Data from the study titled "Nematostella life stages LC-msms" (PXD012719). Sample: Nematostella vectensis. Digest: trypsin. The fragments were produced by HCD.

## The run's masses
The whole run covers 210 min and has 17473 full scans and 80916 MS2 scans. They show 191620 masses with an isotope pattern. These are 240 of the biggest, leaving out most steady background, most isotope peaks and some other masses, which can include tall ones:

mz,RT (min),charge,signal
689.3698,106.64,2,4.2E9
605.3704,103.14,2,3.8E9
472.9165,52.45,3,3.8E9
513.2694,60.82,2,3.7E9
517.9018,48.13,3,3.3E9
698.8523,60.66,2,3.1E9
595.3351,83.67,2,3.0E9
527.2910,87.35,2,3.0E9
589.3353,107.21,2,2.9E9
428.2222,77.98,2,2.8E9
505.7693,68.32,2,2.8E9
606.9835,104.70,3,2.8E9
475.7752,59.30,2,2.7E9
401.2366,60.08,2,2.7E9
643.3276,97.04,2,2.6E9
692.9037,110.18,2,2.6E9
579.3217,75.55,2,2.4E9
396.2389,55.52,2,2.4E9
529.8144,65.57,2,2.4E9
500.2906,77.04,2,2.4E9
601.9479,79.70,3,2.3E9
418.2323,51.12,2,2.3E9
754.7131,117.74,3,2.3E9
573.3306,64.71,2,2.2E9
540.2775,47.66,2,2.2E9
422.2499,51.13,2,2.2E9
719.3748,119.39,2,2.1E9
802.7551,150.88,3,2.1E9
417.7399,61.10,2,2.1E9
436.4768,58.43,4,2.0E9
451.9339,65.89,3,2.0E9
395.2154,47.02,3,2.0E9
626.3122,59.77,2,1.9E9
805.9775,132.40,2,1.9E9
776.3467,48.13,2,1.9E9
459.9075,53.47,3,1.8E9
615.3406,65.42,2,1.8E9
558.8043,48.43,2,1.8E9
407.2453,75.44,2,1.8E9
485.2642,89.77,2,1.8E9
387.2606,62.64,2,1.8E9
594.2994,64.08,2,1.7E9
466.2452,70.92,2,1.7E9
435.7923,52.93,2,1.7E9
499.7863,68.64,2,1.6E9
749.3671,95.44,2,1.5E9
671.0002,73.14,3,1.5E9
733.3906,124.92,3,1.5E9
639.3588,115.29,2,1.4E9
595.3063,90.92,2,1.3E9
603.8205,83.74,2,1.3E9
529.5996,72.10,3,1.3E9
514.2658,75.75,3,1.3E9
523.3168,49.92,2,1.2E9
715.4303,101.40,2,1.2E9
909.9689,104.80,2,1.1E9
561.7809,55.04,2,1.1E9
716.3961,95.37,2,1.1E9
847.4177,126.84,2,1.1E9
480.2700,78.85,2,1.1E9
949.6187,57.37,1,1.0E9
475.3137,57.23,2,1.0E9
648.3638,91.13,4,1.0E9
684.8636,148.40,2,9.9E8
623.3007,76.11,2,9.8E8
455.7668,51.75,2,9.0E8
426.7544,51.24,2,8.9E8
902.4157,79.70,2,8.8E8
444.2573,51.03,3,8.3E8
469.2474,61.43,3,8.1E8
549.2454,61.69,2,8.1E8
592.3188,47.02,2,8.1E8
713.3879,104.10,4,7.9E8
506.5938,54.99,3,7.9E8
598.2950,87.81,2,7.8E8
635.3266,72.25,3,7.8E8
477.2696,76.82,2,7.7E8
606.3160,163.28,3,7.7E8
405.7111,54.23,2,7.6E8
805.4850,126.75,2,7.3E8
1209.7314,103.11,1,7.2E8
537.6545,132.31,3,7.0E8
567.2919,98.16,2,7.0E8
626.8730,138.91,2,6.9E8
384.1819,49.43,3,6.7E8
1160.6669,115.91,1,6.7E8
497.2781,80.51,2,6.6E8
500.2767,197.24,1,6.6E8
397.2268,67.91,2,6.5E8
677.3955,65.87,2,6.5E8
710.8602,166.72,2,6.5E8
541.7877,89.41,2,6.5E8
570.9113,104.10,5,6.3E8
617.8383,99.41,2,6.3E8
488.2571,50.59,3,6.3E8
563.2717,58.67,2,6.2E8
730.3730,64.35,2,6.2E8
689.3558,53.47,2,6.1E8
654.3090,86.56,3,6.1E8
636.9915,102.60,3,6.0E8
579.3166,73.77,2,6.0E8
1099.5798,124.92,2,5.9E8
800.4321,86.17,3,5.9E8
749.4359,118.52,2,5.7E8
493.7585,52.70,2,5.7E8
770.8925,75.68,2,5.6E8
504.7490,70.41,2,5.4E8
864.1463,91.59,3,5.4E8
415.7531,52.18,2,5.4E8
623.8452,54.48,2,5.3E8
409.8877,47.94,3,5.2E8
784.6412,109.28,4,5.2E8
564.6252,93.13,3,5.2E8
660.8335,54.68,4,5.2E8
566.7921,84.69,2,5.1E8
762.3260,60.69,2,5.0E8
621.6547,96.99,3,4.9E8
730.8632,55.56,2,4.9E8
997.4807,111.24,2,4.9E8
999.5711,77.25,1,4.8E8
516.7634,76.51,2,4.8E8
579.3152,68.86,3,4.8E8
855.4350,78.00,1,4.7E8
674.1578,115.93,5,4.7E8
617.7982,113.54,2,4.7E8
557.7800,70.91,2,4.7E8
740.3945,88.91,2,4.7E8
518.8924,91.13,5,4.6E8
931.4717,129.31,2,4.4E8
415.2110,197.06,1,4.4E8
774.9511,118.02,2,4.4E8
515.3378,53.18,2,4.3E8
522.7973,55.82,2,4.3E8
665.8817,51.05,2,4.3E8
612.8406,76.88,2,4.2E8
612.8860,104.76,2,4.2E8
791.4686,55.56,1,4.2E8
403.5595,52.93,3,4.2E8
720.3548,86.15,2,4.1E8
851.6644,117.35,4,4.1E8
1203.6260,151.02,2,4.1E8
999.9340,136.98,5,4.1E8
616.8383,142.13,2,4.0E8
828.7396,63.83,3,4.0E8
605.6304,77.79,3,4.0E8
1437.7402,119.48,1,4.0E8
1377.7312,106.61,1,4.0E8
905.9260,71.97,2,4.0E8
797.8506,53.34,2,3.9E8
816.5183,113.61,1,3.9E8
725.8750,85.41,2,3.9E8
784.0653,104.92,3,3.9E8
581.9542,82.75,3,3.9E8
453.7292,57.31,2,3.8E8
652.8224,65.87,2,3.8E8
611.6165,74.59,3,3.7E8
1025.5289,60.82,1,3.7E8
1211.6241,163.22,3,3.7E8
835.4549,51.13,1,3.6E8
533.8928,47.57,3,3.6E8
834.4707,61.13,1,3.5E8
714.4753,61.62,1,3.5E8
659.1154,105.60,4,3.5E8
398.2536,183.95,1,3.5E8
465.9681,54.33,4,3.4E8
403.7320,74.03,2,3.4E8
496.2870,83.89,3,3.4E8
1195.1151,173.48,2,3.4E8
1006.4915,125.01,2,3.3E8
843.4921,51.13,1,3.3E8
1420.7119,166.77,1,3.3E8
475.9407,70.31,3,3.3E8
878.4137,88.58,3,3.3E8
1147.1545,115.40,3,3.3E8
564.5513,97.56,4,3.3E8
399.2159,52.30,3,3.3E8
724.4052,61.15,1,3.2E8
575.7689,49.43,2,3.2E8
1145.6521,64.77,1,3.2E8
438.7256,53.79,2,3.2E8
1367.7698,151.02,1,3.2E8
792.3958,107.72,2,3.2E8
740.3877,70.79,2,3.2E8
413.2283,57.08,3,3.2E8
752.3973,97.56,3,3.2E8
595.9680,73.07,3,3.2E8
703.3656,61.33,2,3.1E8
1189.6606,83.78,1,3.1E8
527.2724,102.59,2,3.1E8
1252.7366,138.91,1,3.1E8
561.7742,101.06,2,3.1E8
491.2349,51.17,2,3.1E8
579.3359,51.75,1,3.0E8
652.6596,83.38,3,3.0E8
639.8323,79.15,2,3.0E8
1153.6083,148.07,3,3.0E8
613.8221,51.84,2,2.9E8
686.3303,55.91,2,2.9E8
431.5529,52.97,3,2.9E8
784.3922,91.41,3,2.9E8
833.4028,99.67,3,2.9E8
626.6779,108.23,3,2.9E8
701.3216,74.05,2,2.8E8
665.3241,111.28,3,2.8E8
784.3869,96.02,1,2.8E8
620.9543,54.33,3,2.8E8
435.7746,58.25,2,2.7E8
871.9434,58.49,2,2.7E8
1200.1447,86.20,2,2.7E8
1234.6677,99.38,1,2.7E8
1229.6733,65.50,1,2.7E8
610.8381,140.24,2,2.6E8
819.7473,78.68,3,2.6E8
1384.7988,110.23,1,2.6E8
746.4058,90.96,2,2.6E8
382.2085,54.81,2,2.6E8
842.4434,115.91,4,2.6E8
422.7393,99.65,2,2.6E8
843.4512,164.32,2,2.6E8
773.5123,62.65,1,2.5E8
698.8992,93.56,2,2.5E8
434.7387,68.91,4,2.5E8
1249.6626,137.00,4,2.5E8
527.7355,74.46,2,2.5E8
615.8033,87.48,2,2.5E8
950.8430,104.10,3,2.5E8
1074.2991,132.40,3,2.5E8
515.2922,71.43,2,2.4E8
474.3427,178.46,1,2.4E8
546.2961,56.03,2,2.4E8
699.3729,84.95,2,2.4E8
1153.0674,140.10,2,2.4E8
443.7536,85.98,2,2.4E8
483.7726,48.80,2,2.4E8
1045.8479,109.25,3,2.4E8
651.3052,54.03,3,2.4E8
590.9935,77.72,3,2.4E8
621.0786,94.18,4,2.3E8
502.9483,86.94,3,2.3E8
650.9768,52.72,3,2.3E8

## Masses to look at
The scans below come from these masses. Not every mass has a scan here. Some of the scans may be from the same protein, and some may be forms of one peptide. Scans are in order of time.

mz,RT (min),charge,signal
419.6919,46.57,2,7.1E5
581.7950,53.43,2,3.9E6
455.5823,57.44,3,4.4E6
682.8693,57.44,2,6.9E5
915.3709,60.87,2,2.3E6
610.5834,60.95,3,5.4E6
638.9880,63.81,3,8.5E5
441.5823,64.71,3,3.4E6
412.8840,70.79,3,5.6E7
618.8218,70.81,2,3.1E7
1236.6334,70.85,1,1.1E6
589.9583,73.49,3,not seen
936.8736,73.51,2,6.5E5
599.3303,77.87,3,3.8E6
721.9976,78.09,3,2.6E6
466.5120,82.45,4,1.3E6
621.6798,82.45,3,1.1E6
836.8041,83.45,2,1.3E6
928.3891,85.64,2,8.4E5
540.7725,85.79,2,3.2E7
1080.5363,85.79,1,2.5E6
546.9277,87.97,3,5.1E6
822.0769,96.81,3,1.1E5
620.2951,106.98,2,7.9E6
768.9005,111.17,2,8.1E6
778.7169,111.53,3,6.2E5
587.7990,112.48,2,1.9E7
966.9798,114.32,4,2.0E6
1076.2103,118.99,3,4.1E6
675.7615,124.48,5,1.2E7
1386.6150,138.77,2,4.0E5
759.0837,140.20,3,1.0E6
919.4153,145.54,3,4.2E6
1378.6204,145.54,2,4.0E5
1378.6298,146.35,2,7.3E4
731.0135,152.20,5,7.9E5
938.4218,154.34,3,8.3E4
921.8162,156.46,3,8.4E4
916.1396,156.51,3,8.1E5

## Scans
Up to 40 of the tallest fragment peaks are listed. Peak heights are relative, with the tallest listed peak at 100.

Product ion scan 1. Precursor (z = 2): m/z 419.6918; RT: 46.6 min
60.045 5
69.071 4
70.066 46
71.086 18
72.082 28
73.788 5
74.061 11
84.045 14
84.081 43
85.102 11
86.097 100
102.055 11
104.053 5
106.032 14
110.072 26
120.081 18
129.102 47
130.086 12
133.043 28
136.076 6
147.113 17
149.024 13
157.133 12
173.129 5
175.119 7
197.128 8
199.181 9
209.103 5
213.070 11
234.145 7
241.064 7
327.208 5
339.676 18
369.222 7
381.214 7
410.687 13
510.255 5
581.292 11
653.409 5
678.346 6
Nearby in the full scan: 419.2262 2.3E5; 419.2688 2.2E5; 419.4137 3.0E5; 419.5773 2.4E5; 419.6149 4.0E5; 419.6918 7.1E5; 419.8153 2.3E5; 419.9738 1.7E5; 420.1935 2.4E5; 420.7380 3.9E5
Peptide: C[+57.0215]PAEFSK (confident)
Source protein: Lysozyme (NEMVEDRAFT_v1g242983, A7S5E7)
Peak labels:
60.045 → Imm-S
70.066 → Imm-P
84.045 → Imm-E-H2O
84.081 → Imm-K-NH3
102.055 → Imm-E
120.081 → Imm-F
129.102 → y1-H2O
130.086 → y1-NH3
133.043 → a1
147.113 → y1
234.145 → y2
339.676 → y6^2
381.214 → y3
410.687 → precursor-H2O^2
510.255 → y4
581.292 → y5
678.346 → y6

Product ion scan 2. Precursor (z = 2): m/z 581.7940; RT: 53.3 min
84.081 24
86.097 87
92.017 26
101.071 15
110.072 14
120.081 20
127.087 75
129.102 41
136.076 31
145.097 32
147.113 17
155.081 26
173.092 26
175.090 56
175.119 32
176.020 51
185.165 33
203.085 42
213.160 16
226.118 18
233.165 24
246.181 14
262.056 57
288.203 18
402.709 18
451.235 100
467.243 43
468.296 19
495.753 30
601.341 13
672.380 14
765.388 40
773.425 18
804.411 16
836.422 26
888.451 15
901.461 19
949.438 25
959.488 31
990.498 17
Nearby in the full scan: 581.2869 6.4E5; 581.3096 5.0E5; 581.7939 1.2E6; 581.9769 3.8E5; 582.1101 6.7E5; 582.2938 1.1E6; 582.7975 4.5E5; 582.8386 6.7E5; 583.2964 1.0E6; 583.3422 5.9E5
Peptide: TAGPAGYQELR (confident)
Source protein: Dienelactone hydrolase domain-containing protein (NEMVEDRAFT_v1g164392, A7RZ37)
Peak labels:
86.097 → Imm-L/I
101.071 → Imm-Q
136.076 → Imm-Y
145.097 → a2
155.081 → b2-H2O
173.092 → b2
175.119 → y1
226.118 → AGP internal
288.203 → y2
467.243 → y8^2
495.753 → y9^2
765.388 → y6
836.422 → y7
990.498 → y9

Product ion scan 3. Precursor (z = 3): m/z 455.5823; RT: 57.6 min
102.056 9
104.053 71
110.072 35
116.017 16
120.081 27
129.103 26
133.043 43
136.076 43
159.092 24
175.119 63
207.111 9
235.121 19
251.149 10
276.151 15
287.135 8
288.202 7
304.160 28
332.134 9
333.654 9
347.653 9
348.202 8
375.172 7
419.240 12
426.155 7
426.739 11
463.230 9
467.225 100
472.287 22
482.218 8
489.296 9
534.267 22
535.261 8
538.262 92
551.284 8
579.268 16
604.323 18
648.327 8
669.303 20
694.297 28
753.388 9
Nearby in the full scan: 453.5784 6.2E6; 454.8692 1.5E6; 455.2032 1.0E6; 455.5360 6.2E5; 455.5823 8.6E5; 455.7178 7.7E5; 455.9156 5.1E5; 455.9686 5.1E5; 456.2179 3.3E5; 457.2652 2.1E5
Peptide: KYGGELIDWKR (confident)
Source protein: Lysozyme (NEMVEDRAFT_v1g242983, A7S5E7)
Peak labels:
102.056 → Imm-E
136.076 → Imm-Y
159.092 → Imm-W
175.119 → y1
489.296 → y3
535.261 → b5
604.323 → y4
648.327 → b6

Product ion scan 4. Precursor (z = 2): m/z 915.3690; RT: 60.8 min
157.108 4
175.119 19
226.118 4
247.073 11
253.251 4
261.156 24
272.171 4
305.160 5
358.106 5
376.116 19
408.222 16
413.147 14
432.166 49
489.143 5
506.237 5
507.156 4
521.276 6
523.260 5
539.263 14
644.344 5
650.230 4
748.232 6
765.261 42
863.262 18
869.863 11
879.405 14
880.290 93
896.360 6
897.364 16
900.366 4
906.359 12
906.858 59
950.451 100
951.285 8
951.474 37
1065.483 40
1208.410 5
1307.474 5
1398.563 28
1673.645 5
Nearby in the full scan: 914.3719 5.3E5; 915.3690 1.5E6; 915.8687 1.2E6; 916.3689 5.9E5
Peptide: RC[+57.0215]DSMDDAPC[+57.0215]VGGSFR (confident)
Source protein: Lysozyme (NEMVEDRAFT_v1g242983, A7S5E7)
Peak labels:
157.108 → y1-H2O
175.119 → y1
247.073 → MD internal
305.160 → y2-NH3
432.166 → b3
506.237 → y5-NH3
523.260 → y5
650.230 → b5
748.232 → b6-NH3
765.261 → b6
863.262 → b7-NH3
879.405 → y8
880.290 → b7
906.359 → precursor-H2O^2
906.858 → precursor-NH3^2
950.451 → y9
1065.483 → y10
1208.410 → b10
1307.474 → b11
1398.563 → y13
1673.645 → y15

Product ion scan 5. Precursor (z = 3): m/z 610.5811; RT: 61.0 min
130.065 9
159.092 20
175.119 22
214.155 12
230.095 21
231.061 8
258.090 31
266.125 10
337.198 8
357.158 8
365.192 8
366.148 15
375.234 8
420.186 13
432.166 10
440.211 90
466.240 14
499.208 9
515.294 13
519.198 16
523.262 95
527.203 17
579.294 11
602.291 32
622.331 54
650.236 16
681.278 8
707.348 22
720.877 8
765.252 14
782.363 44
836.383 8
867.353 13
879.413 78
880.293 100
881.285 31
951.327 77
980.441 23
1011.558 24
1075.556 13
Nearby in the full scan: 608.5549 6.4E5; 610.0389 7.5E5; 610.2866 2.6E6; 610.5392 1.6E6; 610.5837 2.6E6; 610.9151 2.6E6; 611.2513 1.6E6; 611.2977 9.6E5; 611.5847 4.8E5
The same neutral mass as scan 4, at another charge and at about the same time. Recurring here: scan 4's b3, b5, b7, y1, y5 and y8.
Peptide: RC[+57.0215]DSMDDAPC[+57.0215]VGGSFR (confident)
Source protein: Lysozyme (NEMVEDRAFT_v1g242983, A7S5E7)
Peak labels:
175.119 → y1
230.095 → PC[+57.0215]-CO internal
231.061 → DD internal
258.090 → PC[+57.0215] internal
357.158 → PC[+57.0215]V internal
432.166 → b3
440.211 → y8^2
466.240 → y4
519.198 → b4
523.262 → y5
622.331 → y6
650.236 → b5
782.363 → y7
879.413 → y8
880.293 → b7
951.327 → b8

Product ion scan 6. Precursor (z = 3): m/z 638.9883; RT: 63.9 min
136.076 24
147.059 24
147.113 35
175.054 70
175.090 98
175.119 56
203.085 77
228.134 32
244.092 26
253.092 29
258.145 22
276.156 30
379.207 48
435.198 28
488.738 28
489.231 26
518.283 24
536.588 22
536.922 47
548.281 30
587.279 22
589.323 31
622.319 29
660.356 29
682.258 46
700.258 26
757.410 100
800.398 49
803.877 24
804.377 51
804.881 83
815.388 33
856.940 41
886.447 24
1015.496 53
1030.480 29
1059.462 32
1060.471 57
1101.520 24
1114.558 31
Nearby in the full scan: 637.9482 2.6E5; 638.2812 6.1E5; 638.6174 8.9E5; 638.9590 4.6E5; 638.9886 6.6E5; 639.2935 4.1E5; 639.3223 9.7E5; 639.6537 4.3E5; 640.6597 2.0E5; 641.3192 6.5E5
Peptide: AMINENKVEEPAALEEK (confident)
Source protein: Microtubule-actin cross-linking factor 1 (NEMVEDRAFT_v1g189121, A7SF35)
Peak labels:
147.113 → y1
175.090 → a2
203.085 → b2
228.134 → IN internal
244.092 → NE internal
258.145 → y2-H2O
276.156 → y2
379.207 → y7^2
518.283 → y4
589.323 → y5
660.356 → y6
757.410 → y7
800.398 → y14^2
856.940 → y15^2
886.447 → y8
1015.496 → y9
1114.558 → y10

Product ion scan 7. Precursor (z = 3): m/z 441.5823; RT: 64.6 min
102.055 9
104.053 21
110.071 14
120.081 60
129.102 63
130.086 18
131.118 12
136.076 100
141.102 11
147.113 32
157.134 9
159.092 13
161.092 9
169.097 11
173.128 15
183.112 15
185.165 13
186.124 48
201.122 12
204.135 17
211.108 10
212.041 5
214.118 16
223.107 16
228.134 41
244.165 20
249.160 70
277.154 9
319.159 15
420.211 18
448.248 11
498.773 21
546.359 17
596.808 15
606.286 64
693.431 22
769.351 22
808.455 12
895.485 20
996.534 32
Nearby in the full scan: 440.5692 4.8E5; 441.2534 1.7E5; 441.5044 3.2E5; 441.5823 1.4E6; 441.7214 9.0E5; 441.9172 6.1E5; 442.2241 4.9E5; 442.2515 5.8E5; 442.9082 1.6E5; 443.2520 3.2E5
Peptide: INVTSDFGTLKK (confident)
Source protein: Cytosol aminopeptidase domain-containing protein (NEMVEDRAFT_v1g189660, A7SGM8)
Peak labels:
120.081 → Imm-F
129.102 → y1-H2O
130.086 → y1-NH3
147.113 → y1
211.108 → b2-NH3
228.134 → b2
448.248 → y8^2
498.773 → y9^2
546.359 → y5
596.808 → y11-NH3^2
693.431 → y6
808.455 → y7
895.485 → y8
996.534 → y9

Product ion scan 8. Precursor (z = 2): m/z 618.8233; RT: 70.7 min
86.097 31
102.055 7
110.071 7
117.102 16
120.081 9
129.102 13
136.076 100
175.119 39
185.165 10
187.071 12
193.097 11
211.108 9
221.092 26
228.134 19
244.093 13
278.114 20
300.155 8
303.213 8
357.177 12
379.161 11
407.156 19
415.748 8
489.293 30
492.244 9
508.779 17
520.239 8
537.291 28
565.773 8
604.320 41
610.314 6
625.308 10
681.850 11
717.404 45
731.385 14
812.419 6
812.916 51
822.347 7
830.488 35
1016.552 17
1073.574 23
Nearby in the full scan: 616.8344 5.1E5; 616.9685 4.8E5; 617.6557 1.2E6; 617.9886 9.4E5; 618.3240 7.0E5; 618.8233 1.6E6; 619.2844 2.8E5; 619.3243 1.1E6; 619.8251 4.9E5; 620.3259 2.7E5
Compared with scan 3, the neutral mass is about 128.09 Da lighter. Recurring here: that scan's y1, y3 and y4. Moved by the same mass: scan 3's b6 to 520.239 (b5 here).
Peptide: YGGELIDWKR (confident)
Source protein: Lysozyme (NEMVEDRAFT_v1g242983, A7S5E7)
Peak labels:
86.097 → Imm-L/I
102.055 → Imm-E
136.076 → Imm-Y
175.119 → y1
187.071 → GE internal
193.097 → a2
221.092 → b2
244.093 → GGE internal
278.114 → b3
300.155 → GEL internal
303.213 → y2
357.177 → GGEL internal
379.161 → a4
407.156 → b4
415.748 → y6^2
489.293 → y3
492.244 → a5
508.779 → y8^2
520.239 → b5
537.291 → y9^2
604.320 → y4
610.314 → precursor-NH3^2
717.404 → y5
830.488 → y6
1016.552 → y8
1073.574 → y9

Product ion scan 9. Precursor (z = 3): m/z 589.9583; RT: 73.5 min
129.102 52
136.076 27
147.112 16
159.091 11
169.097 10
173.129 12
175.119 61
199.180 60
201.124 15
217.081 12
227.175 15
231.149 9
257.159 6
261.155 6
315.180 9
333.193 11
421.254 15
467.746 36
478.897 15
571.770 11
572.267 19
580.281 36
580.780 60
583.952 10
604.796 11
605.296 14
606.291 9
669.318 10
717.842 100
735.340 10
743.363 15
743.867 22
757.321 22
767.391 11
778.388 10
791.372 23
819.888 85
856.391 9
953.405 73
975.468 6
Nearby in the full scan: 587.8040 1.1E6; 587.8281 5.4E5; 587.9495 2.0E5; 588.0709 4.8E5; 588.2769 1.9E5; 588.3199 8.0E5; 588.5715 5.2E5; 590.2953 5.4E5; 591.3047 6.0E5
Peptide: KGFPEMLFQDRNER selected as M+1 (fairly confident)
Source protein: Lysozyme (NEMVEDRAFT_v1g242983, A7S5E7)
Peak labels:
169.097 → b2-NH3
175.119 → y1
315.180 → b3-H2O
333.193 → b3
478.897 → y11^3
583.952 → precursor-NH3^3
604.796 → y9^2
605.296 → y9^2 iso1
669.318 → y10^2
717.842 → y11^2
791.372 → y12^2
819.888 → y13^2

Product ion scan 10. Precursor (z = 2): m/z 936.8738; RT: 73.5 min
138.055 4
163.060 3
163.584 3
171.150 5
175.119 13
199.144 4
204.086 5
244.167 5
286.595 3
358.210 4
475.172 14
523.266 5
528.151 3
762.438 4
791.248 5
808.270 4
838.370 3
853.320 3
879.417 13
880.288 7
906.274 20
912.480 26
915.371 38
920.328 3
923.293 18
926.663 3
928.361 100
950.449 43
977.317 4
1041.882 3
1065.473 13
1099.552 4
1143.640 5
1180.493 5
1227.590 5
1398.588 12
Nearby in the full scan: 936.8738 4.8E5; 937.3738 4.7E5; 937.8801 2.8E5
Peptide: [+43.0058]-RC[+57.0215]DSMDDAPC[+57.0215]VGGSFR (tentative)
Source protein: Lysozyme (NEMVEDRAFT_v1g242983, A7S5E7), if the peptide is right
Peak labels:
175.119 → y1
475.172 → b3
523.266 → y5
791.248 → b6-NH3
808.270 → b6
879.417 → y8
906.274 → b7-NH3
923.293 → b7
928.361 → precursor-NH3^2
950.449 → y9
977.317 → b8-NH3
1065.473 → y10
1180.493 → y11
1398.588 → y13

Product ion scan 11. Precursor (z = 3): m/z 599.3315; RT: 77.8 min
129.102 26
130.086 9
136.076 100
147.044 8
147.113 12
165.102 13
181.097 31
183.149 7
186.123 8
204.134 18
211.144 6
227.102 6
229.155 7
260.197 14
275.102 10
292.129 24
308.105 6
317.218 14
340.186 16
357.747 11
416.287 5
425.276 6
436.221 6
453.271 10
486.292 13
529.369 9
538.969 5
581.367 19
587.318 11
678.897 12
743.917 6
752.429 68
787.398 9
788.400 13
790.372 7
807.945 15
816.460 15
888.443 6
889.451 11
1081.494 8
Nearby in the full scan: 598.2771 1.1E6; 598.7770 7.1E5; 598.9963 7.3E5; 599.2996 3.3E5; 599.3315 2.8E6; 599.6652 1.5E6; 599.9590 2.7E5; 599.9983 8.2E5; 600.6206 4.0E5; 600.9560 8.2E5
Peptide: unidentified

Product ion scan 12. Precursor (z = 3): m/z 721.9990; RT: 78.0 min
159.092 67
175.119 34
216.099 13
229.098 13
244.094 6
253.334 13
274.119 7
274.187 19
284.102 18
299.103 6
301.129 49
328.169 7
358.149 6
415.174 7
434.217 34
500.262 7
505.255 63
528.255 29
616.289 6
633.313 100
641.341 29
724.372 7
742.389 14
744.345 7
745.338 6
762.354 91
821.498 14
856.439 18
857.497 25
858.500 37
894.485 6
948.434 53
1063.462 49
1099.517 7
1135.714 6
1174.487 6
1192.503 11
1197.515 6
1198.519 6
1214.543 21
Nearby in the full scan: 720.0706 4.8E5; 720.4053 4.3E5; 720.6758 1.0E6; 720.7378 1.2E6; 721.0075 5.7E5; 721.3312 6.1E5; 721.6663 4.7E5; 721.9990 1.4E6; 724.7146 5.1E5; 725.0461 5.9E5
Peptide: VTSLC[+57.0215]EASPALVENC[+57.0215]SPGDR selected as M+2 (doubtful); alternatively NNGNAAQLPSDTDSASSGSKSR (doubtful); alternatively VTSLC[+57.0215]EASPALVEN[+0.9840]C[+57.0215]SPGDR selected as M+1 (doubtful)
Source protein: Microtubule-actin cross-linking factor 1 (NEMVEDRAFT_v1g189121, A7SF35), if the peptide is right
Peak labels for the leading candidate:
175.119 → y1

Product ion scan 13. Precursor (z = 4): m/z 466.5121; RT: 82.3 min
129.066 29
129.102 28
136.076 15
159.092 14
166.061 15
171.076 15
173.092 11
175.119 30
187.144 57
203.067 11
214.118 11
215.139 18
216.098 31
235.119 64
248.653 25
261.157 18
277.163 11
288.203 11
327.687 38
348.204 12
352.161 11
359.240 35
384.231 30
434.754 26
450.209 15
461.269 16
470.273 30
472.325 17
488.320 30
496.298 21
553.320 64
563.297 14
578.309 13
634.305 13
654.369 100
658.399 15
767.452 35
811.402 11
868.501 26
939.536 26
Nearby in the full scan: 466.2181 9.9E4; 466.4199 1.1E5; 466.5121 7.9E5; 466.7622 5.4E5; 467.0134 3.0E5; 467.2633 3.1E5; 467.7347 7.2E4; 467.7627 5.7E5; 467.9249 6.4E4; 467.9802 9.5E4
Peptide: TNPHIFTIATLTGHAIR (confident)
Source protein: Cytosol aminopeptidase domain-containing protein (NEMVEDRAFT_v1g189660, A7SGM8)
Peak labels:
173.092 → AT internal
175.119 → y1
187.144 → TI-CO internal
215.139 → TI internal
216.098 → b2
235.119 → PH internal
248.653 → y4^2
261.157 → IF internal
277.163 → y5^2
288.203 → y2
327.687 → y6^2
348.204 → PHI internal
359.240 → y3
384.231 → y7^2
434.754 → y8^2
450.209 → b4
461.269 → y9-H2O^2
470.273 → y9^2
496.298 → y4
553.320 → y5
563.297 → b5
654.369 → y6
767.452 → y7
811.402 → b7
868.501 → y8
939.536 → y9

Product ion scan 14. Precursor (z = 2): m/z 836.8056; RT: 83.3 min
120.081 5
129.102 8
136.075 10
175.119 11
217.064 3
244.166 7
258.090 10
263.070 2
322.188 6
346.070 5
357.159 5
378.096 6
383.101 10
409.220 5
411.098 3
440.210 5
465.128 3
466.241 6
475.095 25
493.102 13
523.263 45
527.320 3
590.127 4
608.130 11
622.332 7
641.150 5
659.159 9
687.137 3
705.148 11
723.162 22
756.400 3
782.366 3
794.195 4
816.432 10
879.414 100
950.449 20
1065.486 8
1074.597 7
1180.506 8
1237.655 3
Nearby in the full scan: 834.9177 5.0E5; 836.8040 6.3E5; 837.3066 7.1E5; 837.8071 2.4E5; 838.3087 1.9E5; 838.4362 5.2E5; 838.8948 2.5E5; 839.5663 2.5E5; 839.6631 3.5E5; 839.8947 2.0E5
Against scan 5, the neutral mass is about 157.12 Da lighter. The peaks in common include that scan's y1, y4, y5, y6, y7, y8 and y8^2. Moved by the same mass: that scan's b5 to 493.102 (b4 here), b7 to 723.162 (b6 here), b8 to 794.195 (b7 here).
Peptide: C[+39.9949]DSM[+15.9949]DDAPC[+57.0215]VGGSFR (leaning)
Source protein: Lysozyme (NEMVEDRAFT_v1g242983, A7S5E7), if the peptide is right
Peak labels:
120.081 → Imm-F
175.119 → y1
258.090 → PC[+57.0215] internal
263.070 → M[+15.9949]D internal
322.188 → y2
346.070 → b3
357.159 → PC[+57.0215]V internal
378.096 → M[+15.9949]DD internal
409.220 → y3
440.210 → y8^2
465.128 → DSM[+15.9949]D internal
466.241 → y4
475.095 → b4-H2O
493.102 → b4
523.263 → y5
590.127 → b5-H2O
608.130 → b5
622.332 → y6
659.159 → b6-CH4SO
705.148 → b6-H2O
723.162 → b6
782.366 → y7
794.195 → b7
879.414 → y8
950.449 → y9
1065.486 → y10
1180.506 → y11

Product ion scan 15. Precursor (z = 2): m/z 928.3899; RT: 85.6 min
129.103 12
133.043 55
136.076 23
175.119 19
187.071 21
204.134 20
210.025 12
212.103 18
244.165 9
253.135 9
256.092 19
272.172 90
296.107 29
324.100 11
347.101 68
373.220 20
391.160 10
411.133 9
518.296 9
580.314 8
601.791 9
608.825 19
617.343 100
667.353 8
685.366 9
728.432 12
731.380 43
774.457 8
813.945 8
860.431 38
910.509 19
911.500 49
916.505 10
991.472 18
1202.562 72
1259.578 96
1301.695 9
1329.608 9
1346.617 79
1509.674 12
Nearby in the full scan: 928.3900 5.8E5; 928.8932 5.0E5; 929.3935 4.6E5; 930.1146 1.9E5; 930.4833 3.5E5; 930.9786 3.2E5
Peptide: GEC[+57.0215]YSGPNMENPFTPR (confident)
Source protein: Lysozyme (NEMVEDRAFT_v1g242983, A7S5E7)
Peak labels:
133.043 → Imm-C(cam)
136.076 → Imm-Y
175.119 → y1
187.071 → b2
212.103 → PN internal
272.172 → y2
296.107 → C[+57.0215]Y-CO internal
324.100 → C[+57.0215]Y internal
347.101 → b3
373.220 → y3
411.133 → C[+57.0215]YS internal
601.791 → y10^2
617.343 → y5
731.380 → y6
860.431 → y7
991.472 → y8
1202.562 → y10
1259.578 → y11
1329.608 → y12-NH3
1346.617 → y12
1509.674 → y13

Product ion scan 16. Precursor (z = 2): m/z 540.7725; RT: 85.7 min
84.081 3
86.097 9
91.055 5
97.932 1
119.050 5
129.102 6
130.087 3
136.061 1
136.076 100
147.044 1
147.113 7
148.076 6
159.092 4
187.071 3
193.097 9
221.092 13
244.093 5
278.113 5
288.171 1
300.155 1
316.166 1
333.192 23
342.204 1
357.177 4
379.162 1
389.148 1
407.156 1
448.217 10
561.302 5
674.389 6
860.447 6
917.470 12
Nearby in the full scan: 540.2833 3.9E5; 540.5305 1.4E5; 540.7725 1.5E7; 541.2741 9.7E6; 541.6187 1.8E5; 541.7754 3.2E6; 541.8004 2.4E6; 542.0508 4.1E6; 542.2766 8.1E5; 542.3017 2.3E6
Compared with scan 8, this peptide measures about 156.10 Da lighter. The peaks in common include that scan's b2, b3 and b4. Shifted by that mass: scan 8's y2 to 147.113 (y1 here), y3 to 333.192 (y2 here), y4 to 448.217 (y3 here), y5 to 561.302 (y4 here), y6 to 674.389 (y5 here).
Peptide: YGGELIDWK (confident)
Source protein: Lysozyme (NEMVEDRAFT_v1g242983, A7S5E7)
Peak labels:
84.081 → Imm-K-NH3
86.097 → Imm-L/I
129.102 → y1-H2O
130.087 → y1-NH3
136.076 → Imm-Y
147.113 → y1
159.092 → Imm-W
187.071 → GE internal
193.097 → a2
221.092 → b2
244.093 → GGE internal
278.113 → b3
300.155 → GEL internal
316.166 → y2-NH3
333.192 → y2
342.204 → LID internal
357.177 → GGEL internal
379.162 → a4
389.148 → b4-H2O
407.156 → b4
448.217 → y3
561.302 → y4
674.389 → y5
860.447 → y7
917.470 → y8

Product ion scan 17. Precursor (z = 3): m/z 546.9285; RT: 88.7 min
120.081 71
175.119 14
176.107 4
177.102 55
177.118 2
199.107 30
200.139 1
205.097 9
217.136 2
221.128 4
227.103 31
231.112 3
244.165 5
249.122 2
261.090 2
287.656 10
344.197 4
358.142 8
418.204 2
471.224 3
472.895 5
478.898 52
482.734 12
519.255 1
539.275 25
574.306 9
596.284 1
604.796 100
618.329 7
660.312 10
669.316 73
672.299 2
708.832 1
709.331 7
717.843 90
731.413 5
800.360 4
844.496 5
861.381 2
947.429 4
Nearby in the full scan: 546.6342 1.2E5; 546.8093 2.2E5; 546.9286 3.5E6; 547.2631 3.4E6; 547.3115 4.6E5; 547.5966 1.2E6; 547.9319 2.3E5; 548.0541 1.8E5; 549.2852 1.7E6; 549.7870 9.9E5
Peptide: GFPEMLFQDRNER (confident)
Source protein: Lysozyme (NEMVEDRAFT_v1g242983, A7S5E7)
Peak labels:
120.081 → Imm-F
175.119 → y1
177.102 → a2
199.107 → PE-CO internal
205.097 → b2
227.103 → PE internal
261.090 → EM internal
287.656 → y4^2
358.142 → PEM internal
418.204 → y3
471.224 → PEML internal
478.898 → y11^3
482.734 → y7^2
539.275 → y8^2
574.306 → y4
596.284 → y9-NH3^2
604.796 → y9^2
660.312 → y10-H2O^2
669.316 → y10^2
672.299 → y5-NH3
708.832 → y11-H2O^2
709.331 → y11-NH3^2
717.843 → y11^2
800.360 → y6-NH3
947.429 → y7-NH3

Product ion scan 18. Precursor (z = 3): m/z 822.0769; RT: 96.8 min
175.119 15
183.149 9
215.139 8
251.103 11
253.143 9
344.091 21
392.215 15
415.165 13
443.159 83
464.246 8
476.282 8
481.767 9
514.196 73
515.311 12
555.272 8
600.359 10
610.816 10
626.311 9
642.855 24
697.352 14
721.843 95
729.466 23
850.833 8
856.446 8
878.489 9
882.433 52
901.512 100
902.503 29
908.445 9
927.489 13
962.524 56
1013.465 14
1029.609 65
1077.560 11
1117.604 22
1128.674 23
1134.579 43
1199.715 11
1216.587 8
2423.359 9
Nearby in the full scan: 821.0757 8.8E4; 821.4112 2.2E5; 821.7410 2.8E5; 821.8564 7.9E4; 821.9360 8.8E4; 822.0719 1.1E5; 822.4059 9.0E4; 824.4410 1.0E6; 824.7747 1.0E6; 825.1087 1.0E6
Peptide: KSAQEIQAAGAC[+57.0215]IGDPFEISTIR selected as M+2 (fairly confident)
Source protein: Cytosol aminopeptidase domain-containing protein (NEMVEDRAFT_v1g189660, A7SGM8)
Peak labels:
175.119 → y1
464.246 → b9^2
476.282 → y4
481.767 → y8^2
856.446 → b8
927.489 → b9
962.524 → y8
1077.560 → y9
1134.579 → y10

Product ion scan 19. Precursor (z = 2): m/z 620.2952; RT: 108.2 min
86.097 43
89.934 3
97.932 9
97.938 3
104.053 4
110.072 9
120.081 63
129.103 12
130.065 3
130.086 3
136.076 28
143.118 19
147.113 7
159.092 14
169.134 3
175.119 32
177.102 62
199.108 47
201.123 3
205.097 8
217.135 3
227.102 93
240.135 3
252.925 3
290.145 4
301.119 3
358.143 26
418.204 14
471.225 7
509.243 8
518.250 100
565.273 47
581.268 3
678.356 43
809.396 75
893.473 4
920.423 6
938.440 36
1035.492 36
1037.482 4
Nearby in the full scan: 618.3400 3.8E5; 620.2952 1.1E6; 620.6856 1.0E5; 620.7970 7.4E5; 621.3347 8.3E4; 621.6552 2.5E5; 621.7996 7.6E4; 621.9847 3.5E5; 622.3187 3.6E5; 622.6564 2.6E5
Relative to scan 17, this peptide measures about 399.19 Da lighter. The peaks in common include that scan's b2 and y1. Shifted by that mass, divided by the ion's charge: scan 17's y11^2 to 518.250 (y8^2 here).
Peptide: GFPEMLFQDR (confident)
Source protein: Lysozyme (NEMVEDRAFT_v1g242983, A7S5E7)
Peak labels:
86.097 → Imm-L/I
104.053 → Imm-M
120.081 → Imm-F
175.119 → y1
177.102 → a2
199.108 → PE-CO internal
205.097 → b2
227.102 → PE internal
290.145 → y2
358.143 → PEM internal
418.204 → y3
471.225 → PEML internal
509.243 → y8-H2O^2
518.250 → y8^2
565.273 → y4
678.356 → y5
809.396 → y6
920.423 → y7-H2O
938.440 → y7
1035.492 → y8

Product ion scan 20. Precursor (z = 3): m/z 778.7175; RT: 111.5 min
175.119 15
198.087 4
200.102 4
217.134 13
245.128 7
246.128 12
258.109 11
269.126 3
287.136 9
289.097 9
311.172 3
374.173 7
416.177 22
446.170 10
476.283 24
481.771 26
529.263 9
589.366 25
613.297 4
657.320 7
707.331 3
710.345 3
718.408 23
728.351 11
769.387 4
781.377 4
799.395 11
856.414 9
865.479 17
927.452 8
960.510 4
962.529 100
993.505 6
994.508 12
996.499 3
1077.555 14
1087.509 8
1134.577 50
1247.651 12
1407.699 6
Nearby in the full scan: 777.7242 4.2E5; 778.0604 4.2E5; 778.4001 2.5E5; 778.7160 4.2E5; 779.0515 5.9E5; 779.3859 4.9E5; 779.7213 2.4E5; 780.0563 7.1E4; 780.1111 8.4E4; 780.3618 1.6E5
Peptide: SAQEIQAAGAC[+57.0215]IGDPFEISTIR (confident)
Source protein: Cytosol aminopeptidase domain-containing protein (NEMVEDRAFT_v1g189660, A7SGM8)
Peak labels:
175.119 → y1
200.102 → AQ internal
217.134 → PF-CO internal
245.128 → PF internal
258.109 → QE internal
269.126 → b3-H2O
287.136 → b3
289.097 → GAC[+57.0215] internal
374.173 → PFE internal
416.177 → b4
446.170 → C[+57.0215]IGD internal
476.283 → y4
481.771 → y8^2
529.263 → b5
589.366 → y5
657.320 → b6
710.345 → b7-H2O
718.408 → y6
728.351 → b7
781.377 → b8-H2O
799.395 → b8
856.414 → b9
865.479 → y7
927.452 → b10
962.529 → y8
1077.555 → y9
1134.577 → y10
1247.651 → y11
1407.699 → y12

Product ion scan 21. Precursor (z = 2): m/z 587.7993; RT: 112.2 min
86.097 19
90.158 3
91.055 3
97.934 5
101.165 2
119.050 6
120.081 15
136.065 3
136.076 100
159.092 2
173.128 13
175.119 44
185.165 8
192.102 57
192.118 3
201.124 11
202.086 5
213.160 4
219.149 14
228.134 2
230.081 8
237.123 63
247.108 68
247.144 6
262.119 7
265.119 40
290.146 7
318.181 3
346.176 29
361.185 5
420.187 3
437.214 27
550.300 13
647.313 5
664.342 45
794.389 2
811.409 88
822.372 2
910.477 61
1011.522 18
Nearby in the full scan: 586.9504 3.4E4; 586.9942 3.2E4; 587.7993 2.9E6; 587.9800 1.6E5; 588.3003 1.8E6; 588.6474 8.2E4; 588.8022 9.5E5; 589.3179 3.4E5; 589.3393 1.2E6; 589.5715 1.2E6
Peptide: YTVFNLFDR (leaning)
Peak labels:
86.097 → Imm-L/I
120.081 → Imm-F
136.076 → Imm-Y
173.128 → TV-CO internal
175.119 → y1
201.124 → TV internal
219.149 → VF-CO internal
228.134 → NL internal
237.123 → a2
247.108 → b2-H2O
247.144 → VF internal
262.119 → FN internal
265.119 → b2
290.146 → y2
346.176 → b3-H2O
361.185 → VFN internal
420.187 → y3-NH3
437.214 → y3
550.300 → y4
647.313 → y5-NH3
664.342 → y5
794.389 → y6-NH3
811.409 → y6
910.477 → y7
1011.522 → y8

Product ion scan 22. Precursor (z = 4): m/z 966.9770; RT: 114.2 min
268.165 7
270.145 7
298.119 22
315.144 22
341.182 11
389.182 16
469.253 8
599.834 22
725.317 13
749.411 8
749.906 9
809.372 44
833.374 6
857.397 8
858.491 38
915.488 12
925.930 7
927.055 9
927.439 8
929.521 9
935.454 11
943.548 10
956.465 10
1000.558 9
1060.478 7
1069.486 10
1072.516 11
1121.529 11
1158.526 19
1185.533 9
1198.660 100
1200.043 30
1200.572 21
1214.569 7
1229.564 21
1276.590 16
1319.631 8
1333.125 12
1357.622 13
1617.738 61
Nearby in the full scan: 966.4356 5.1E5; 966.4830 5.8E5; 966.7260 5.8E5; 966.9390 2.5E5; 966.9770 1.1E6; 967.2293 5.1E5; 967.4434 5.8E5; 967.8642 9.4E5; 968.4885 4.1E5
Peptide: HGIDSSQPLPYSHMDIAGSSGPYPGIPTAAPIVAMATR selected as M+2 (fairly confident)
Source protein: Cytosol aminopeptidase domain-containing protein (NEMVEDRAFT_v1g189660, A7SGM8)
Peak labels:
268.165 → PGI internal
270.145 → PTA internal
341.182 → PTAA internal
599.834 → y12^2
725.317 → b7
833.374 → b15^2
858.491 → y8
929.521 → y9
935.454 → b9
1000.558 → y10
1060.478 → b21-H2O^2
1069.486 → b21^2
1072.516 → b32^3
1198.660 → y12
1276.590 → b25^2
1333.125 → b26^2

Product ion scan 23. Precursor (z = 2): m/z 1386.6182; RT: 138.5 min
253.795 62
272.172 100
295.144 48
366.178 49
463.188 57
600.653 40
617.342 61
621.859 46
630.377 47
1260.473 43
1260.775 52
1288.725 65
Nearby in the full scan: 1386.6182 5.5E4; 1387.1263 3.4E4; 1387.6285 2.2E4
Peptide: FFAIQFFGEC[+57.0215]YSGPNM[+15.9949]ENPFTPR (tentative)
Source protein: Lysozyme (NEMVEDRAFT_v1g242983, A7S5E7), if the peptide is right
Peak labels:
272.172 → y2
295.144 → b2
366.178 → b3
617.342 → y5

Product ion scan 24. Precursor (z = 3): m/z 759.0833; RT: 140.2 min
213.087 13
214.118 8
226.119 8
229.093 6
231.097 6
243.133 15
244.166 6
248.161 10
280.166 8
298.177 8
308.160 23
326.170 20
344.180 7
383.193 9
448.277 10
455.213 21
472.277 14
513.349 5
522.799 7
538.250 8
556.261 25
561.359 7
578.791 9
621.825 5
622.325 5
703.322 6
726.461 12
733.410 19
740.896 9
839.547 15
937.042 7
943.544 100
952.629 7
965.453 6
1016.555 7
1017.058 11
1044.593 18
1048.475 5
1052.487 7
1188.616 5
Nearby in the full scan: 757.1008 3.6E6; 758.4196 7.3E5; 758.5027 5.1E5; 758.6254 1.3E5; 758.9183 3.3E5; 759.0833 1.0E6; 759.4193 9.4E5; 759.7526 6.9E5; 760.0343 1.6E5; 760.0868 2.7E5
Peptide: DKC[+57.0215]GAAAVAGFFQILNVLRPK (fairly confident)
Source protein: Cytosol aminopeptidase domain-containing protein (NEMVEDRAFT_v1g189660, A7SGM8)
Peak labels:
226.119 → b2-H2O
231.097 → b4^2
244.166 → y2
513.349 → y4
726.461 → y6
839.547 → y7
952.629 → y8
1016.555 → b19^2
1017.058 → b19^2 iso1
1048.475 → b11

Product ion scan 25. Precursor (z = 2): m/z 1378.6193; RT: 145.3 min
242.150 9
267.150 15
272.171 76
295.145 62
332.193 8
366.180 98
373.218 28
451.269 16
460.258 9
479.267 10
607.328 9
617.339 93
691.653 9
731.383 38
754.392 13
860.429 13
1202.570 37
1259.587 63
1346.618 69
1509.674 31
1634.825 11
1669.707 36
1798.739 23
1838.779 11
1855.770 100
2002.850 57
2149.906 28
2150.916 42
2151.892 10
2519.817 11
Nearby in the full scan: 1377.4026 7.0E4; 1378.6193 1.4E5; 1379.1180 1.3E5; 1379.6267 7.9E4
Against scan 15, the neutral mass is about 900.46 Da heavier. The peaks in common include scan 15's y3, y5, y6, y7, y10, y11, y12 and y13.
Peptide: FFAIQFFGEC[+57.0215]YSGPNMENPFTPR (confident)
Source protein: Lysozyme (NEMVEDRAFT_v1g242983, A7S5E7)
Peak labels:
242.150 → IQ internal
267.150 → a2
272.171 → y2
295.145 → b2
366.180 → b3
373.218 → y3
451.269 → a4
460.258 → FAIQ internal
479.267 → b4
607.328 → b5
617.339 → y5
731.383 → y6
754.392 → b6
860.429 → y7
1202.570 → y10
1259.587 → y11
1346.618 → y12
1509.674 → y13
1669.707 → y14
1798.739 → y15
1855.770 → y16
2002.850 → y17
2149.906 → y18
2150.916 → y18 iso1

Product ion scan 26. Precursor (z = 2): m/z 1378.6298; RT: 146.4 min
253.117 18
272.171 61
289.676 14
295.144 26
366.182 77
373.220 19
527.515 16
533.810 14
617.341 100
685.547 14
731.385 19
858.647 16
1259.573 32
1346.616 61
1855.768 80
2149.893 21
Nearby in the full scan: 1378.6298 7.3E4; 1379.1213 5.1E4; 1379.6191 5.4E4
The same precursor as scan 25. Shared peaks include scan 25's y2, y3, y5, y6, y11, y12, y16 and y18.
Peptide: FFAIQFFGEC[+57.0215]YSGPNMENPFTPR (fairly confident)
Source protein: Lysozyme (NEMVEDRAFT_v1g242983, A7S5E7)
Peak labels:
272.171 → y2
295.144 → b2
366.182 → b3
373.220 → y3
617.341 → y5
731.385 → y6
1259.573 → y11
1346.616 → y12
1855.768 → y16
2149.893 → y18

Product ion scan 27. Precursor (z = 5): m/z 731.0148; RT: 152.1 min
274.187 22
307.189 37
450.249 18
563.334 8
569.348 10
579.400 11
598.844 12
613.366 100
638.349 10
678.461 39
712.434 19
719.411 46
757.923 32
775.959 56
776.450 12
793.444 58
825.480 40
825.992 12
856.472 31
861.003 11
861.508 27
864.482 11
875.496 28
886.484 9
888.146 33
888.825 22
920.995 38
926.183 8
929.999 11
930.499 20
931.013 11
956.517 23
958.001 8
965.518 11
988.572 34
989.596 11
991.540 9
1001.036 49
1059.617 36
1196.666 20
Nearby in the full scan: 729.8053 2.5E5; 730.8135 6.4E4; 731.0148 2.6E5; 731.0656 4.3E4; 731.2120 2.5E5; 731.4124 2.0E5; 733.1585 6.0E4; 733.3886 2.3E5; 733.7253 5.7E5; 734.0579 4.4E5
Peptide: RPLLVVPPGAHFTEAWSAAVLGALHALYVPIEVR selected as M+1 (confident)
Source protein: Cytosol aminopeptidase domain-containing protein (NEMVEDRAFT_v1g189660, A7SGM8)
Peak labels:
274.187 → y2
307.189 → y5^2
569.348 → b11^2
579.400 → b5
598.844 → y10^2
613.366 → y5
678.461 → b6
712.434 → y6
719.411 → y13^2
757.923 → b14^2
775.959 → y14^2
793.444 → b15^2
825.480 → y15^2
861.003 → y16^2
861.508 → y16^2 iso1
864.482 → b25^3
875.496 → y7
886.484 → b16^2
888.146 → b26^3
920.995 → b17-H2O^2
929.999 → b17^2
930.499 → b17^2 iso1
956.517 → b18-H2O^2
965.518 → b18^2
988.572 → y8
991.540 → y28^3
1001.036 → b19^2
1059.617 → y9
1196.666 → y10

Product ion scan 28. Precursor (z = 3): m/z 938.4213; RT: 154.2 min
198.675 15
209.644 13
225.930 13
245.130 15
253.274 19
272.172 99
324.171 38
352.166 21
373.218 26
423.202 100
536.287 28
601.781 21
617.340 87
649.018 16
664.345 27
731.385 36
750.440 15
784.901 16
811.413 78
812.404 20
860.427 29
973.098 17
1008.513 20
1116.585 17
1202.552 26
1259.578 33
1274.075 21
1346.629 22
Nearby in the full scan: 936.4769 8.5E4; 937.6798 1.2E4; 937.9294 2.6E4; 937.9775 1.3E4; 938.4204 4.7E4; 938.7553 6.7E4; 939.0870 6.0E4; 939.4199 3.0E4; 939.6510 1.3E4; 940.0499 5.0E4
Compared with scan 26, the neutral mass is about 57.00 Da heavier. Shared peaks include scan 26's y2, y3, y5, y6, y11 and y12.
Peptide: [+57.0215]-FFAIQFFGEC[+57.0215]YSGPNMENPFTPR (leaning)
Source protein: Lysozyme (NEMVEDRAFT_v1g242983, A7S5E7), if the peptide is right
Peak labels:
245.130 → PF internal
272.172 → y2
324.171 → a2
352.166 → b2
373.218 → y3
423.202 → b3
536.287 → b4
601.781 → y10^2
617.340 → y5
664.345 → b5
731.385 → y6
811.413 → b6
860.427 → y7
1202.552 → y10
1259.578 → y11
1346.629 → y12

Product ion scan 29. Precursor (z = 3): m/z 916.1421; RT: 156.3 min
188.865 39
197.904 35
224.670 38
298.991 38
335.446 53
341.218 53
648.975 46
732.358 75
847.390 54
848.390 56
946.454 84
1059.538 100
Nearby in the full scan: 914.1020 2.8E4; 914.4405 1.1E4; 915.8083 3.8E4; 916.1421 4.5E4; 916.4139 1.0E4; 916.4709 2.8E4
Peptide: LINYPANMQSVVQQVLVDNWAWR selected as M+2 (tentative)
Source protein: Uncharacterized protein (NEMVEDRAFT_v1g162633, A7RTU8), if the peptide is right
Peak labels:
341.218 → b3
732.358 → y5
847.390 → y6
848.390 → y6 iso1
946.454 → y7
1059.538 → y8

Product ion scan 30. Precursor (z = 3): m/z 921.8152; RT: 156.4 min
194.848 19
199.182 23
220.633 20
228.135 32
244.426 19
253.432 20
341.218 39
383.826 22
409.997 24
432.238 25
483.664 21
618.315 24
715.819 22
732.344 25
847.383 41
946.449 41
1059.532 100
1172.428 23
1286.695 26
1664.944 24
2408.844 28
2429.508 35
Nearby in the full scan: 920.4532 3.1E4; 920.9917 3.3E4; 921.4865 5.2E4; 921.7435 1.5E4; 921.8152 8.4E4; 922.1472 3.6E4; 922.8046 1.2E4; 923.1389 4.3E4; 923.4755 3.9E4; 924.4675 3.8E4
Peptide: LINYPANM[+15.9949]QSVVQQVLVDNWAWR selected as M+3 (leaning)
Source protein: Uncharacterized protein (NEMVEDRAFT_v1g162633, A7RTU8), if the peptide is right
Peak labels:
199.182 → a2
228.135 → IN internal
341.218 → b3
432.238 → y3
618.315 → y4
732.344 → y5
847.383 → y6
946.449 → y7
1059.532 → y8

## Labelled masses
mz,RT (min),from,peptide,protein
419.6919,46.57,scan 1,C[+57.0215]PAEFSK,Lysozyme (A7S5E7)
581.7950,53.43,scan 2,TAGPAGYQELR,Dienelactone hydrolase domain-containing protein (A7RZ37)
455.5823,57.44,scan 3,KYGGELIDWKR,Lysozyme (A7S5E7)
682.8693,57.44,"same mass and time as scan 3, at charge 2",KYGGELIDWKR,Lysozyme (A7S5E7)
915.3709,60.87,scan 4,RC[+57.0215]DSMDDAPC[+57.0215]VGGSFR,Lysozyme (A7S5E7)
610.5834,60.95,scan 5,RC[+57.0215]DSMDDAPC[+57.0215]VGGSFR,Lysozyme (A7S5E7)
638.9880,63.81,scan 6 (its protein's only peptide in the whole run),AMINENKVEEPAALEEK,Microtubule-actin cross-linking factor 1 (A7SF35) (rests on one peptide)
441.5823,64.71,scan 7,INVTSDFGTLKK,Cytosol aminopeptidase domain-containing protein (A7SGM8)
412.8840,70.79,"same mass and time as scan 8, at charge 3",YGGELIDWKR,Lysozyme (A7S5E7)
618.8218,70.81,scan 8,YGGELIDWKR,Lysozyme (A7S5E7)
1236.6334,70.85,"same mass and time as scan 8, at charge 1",YGGELIDWKR,Lysozyme (A7S5E7)
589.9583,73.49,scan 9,KGFPEMLFQDRNER selected as M+1,Lysozyme (A7S5E7)
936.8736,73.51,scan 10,[+43.0058]-RC[+57.0215]DSMDDAPC[+57.0215]VGGSFR (only a guess),"Lysozyme (A7S5E7), if the peptide is right"
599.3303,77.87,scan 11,unknown,-
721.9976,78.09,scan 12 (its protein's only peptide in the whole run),VTSLC[+57.0215]EASPALVENC[+57.0215]SPGDR selected as M+2 (only a guess),"Microtubule-actin cross-linking factor 1 (A7SF35), if the peptide is right (rests on one peptide)"
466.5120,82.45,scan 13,TNPHIFTIATLTGHAIR,Cytosol aminopeptidase domain-containing protein (A7SGM8)
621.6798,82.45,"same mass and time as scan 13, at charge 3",TNPHIFTIATLTGHAIR,Cytosol aminopeptidase domain-containing protein (A7SGM8)
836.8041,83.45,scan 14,C[+39.9949]DSM[+15.9949]DDAPC[+57.0215]VGGSFR (uncertain),"Lysozyme (A7S5E7), if the peptide is right"
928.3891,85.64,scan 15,GEC[+57.0215]YSGPNMENPFTPR,Lysozyme (A7S5E7)
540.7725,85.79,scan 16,YGGELIDWK,Lysozyme (A7S5E7)
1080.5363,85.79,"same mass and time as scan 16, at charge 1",YGGELIDWK,Lysozyme (A7S5E7)
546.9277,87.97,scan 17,GFPEMLFQDRNER,Lysozyme (A7S5E7)
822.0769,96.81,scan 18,KSAQEIQAAGAC[+57.0215]IGDPFEISTIR selected as M+2,Cytosol aminopeptidase domain-containing protein (A7SGM8)
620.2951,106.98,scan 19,GFPEMLFQDR,Lysozyme (A7S5E7)
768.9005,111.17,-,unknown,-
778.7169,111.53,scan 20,SAQEIQAAGAC[+57.0215]IGDPFEISTIR,Cytosol aminopeptidase domain-containing protein (A7SGM8)
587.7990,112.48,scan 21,YTVFNLFDR (uncertain),-
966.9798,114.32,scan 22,HGIDSSQPLPYSHMDIAGSSGPYPGIPTAAPIVAMATR selected as M+2,Cytosol aminopeptidase domain-containing protein (A7SGM8)
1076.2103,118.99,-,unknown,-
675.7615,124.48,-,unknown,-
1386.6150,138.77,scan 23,FFAIQFFGEC[+57.0215]YSGPNM[+15.9949]ENPFTPR (uncertain),"Lysozyme (A7S5E7), if the peptide is right"
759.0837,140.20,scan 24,DKC[+57.0215]GAAAVAGFFQILNVLRPK,Cytosol aminopeptidase domain-containing protein (A7SGM8)
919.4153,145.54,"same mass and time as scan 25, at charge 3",FFAIQFFGEC[+57.0215]YSGPNMENPFTPR,Lysozyme (A7S5E7)
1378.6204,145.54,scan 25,FFAIQFFGEC[+57.0215]YSGPNMENPFTPR,Lysozyme (A7S5E7)
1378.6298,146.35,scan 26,FFAIQFFGEC[+57.0215]YSGPNMENPFTPR,Lysozyme (A7S5E7)
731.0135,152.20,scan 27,RPLLVVPPGAHFTEAWSAAVLGALHALYVPIEVR selected as M+1,Cytosol aminopeptidase domain-containing protein (A7SGM8)
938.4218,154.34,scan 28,[+57.0215]-FFAIQFFGEC[+57.0215]YSGPNMENPFTPR (uncertain),"Lysozyme (A7S5E7), if the peptide is right"
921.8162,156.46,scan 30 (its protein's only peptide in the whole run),LINYPANM[+15.9949]QSVVQQVLVDNWAWR selected as M+3 (uncertain),"Uncharacterized protein (A7RTU8), if the peptide is right (rests on one peptide)"
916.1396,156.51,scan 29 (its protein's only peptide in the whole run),LINYPANMQSVVQQVLVDNWAWR selected as M+2 (uncertain),"Uncharacterized protein (A7RTU8), if the peptide is right (rests on one peptide)"

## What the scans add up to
- Scans 1, 3, 4, 5, 8, 9, 15, 16, 17, 19, 25 and 26: 10 peptides of Lysozyme (NEMVEDRAFT_v1g242983, A7S5E7). These scans cover residues 47-53, 64-77, 80-90, 113-135 and 148-163 of its 187 residues. Scans 10, 14, 23 and 28 may belong here too.
- Scans 7, 13, 18, 20, 22, 24 and 27: 7 peptides of Cytosol aminopeptidase domain-containing protein (NEMVEDRAFT_v1g189660, A7SGM8). These scans cover residues 110-143, 212-223, 288-308, 370-386, 405-427 and 474-511 of its 517 residues.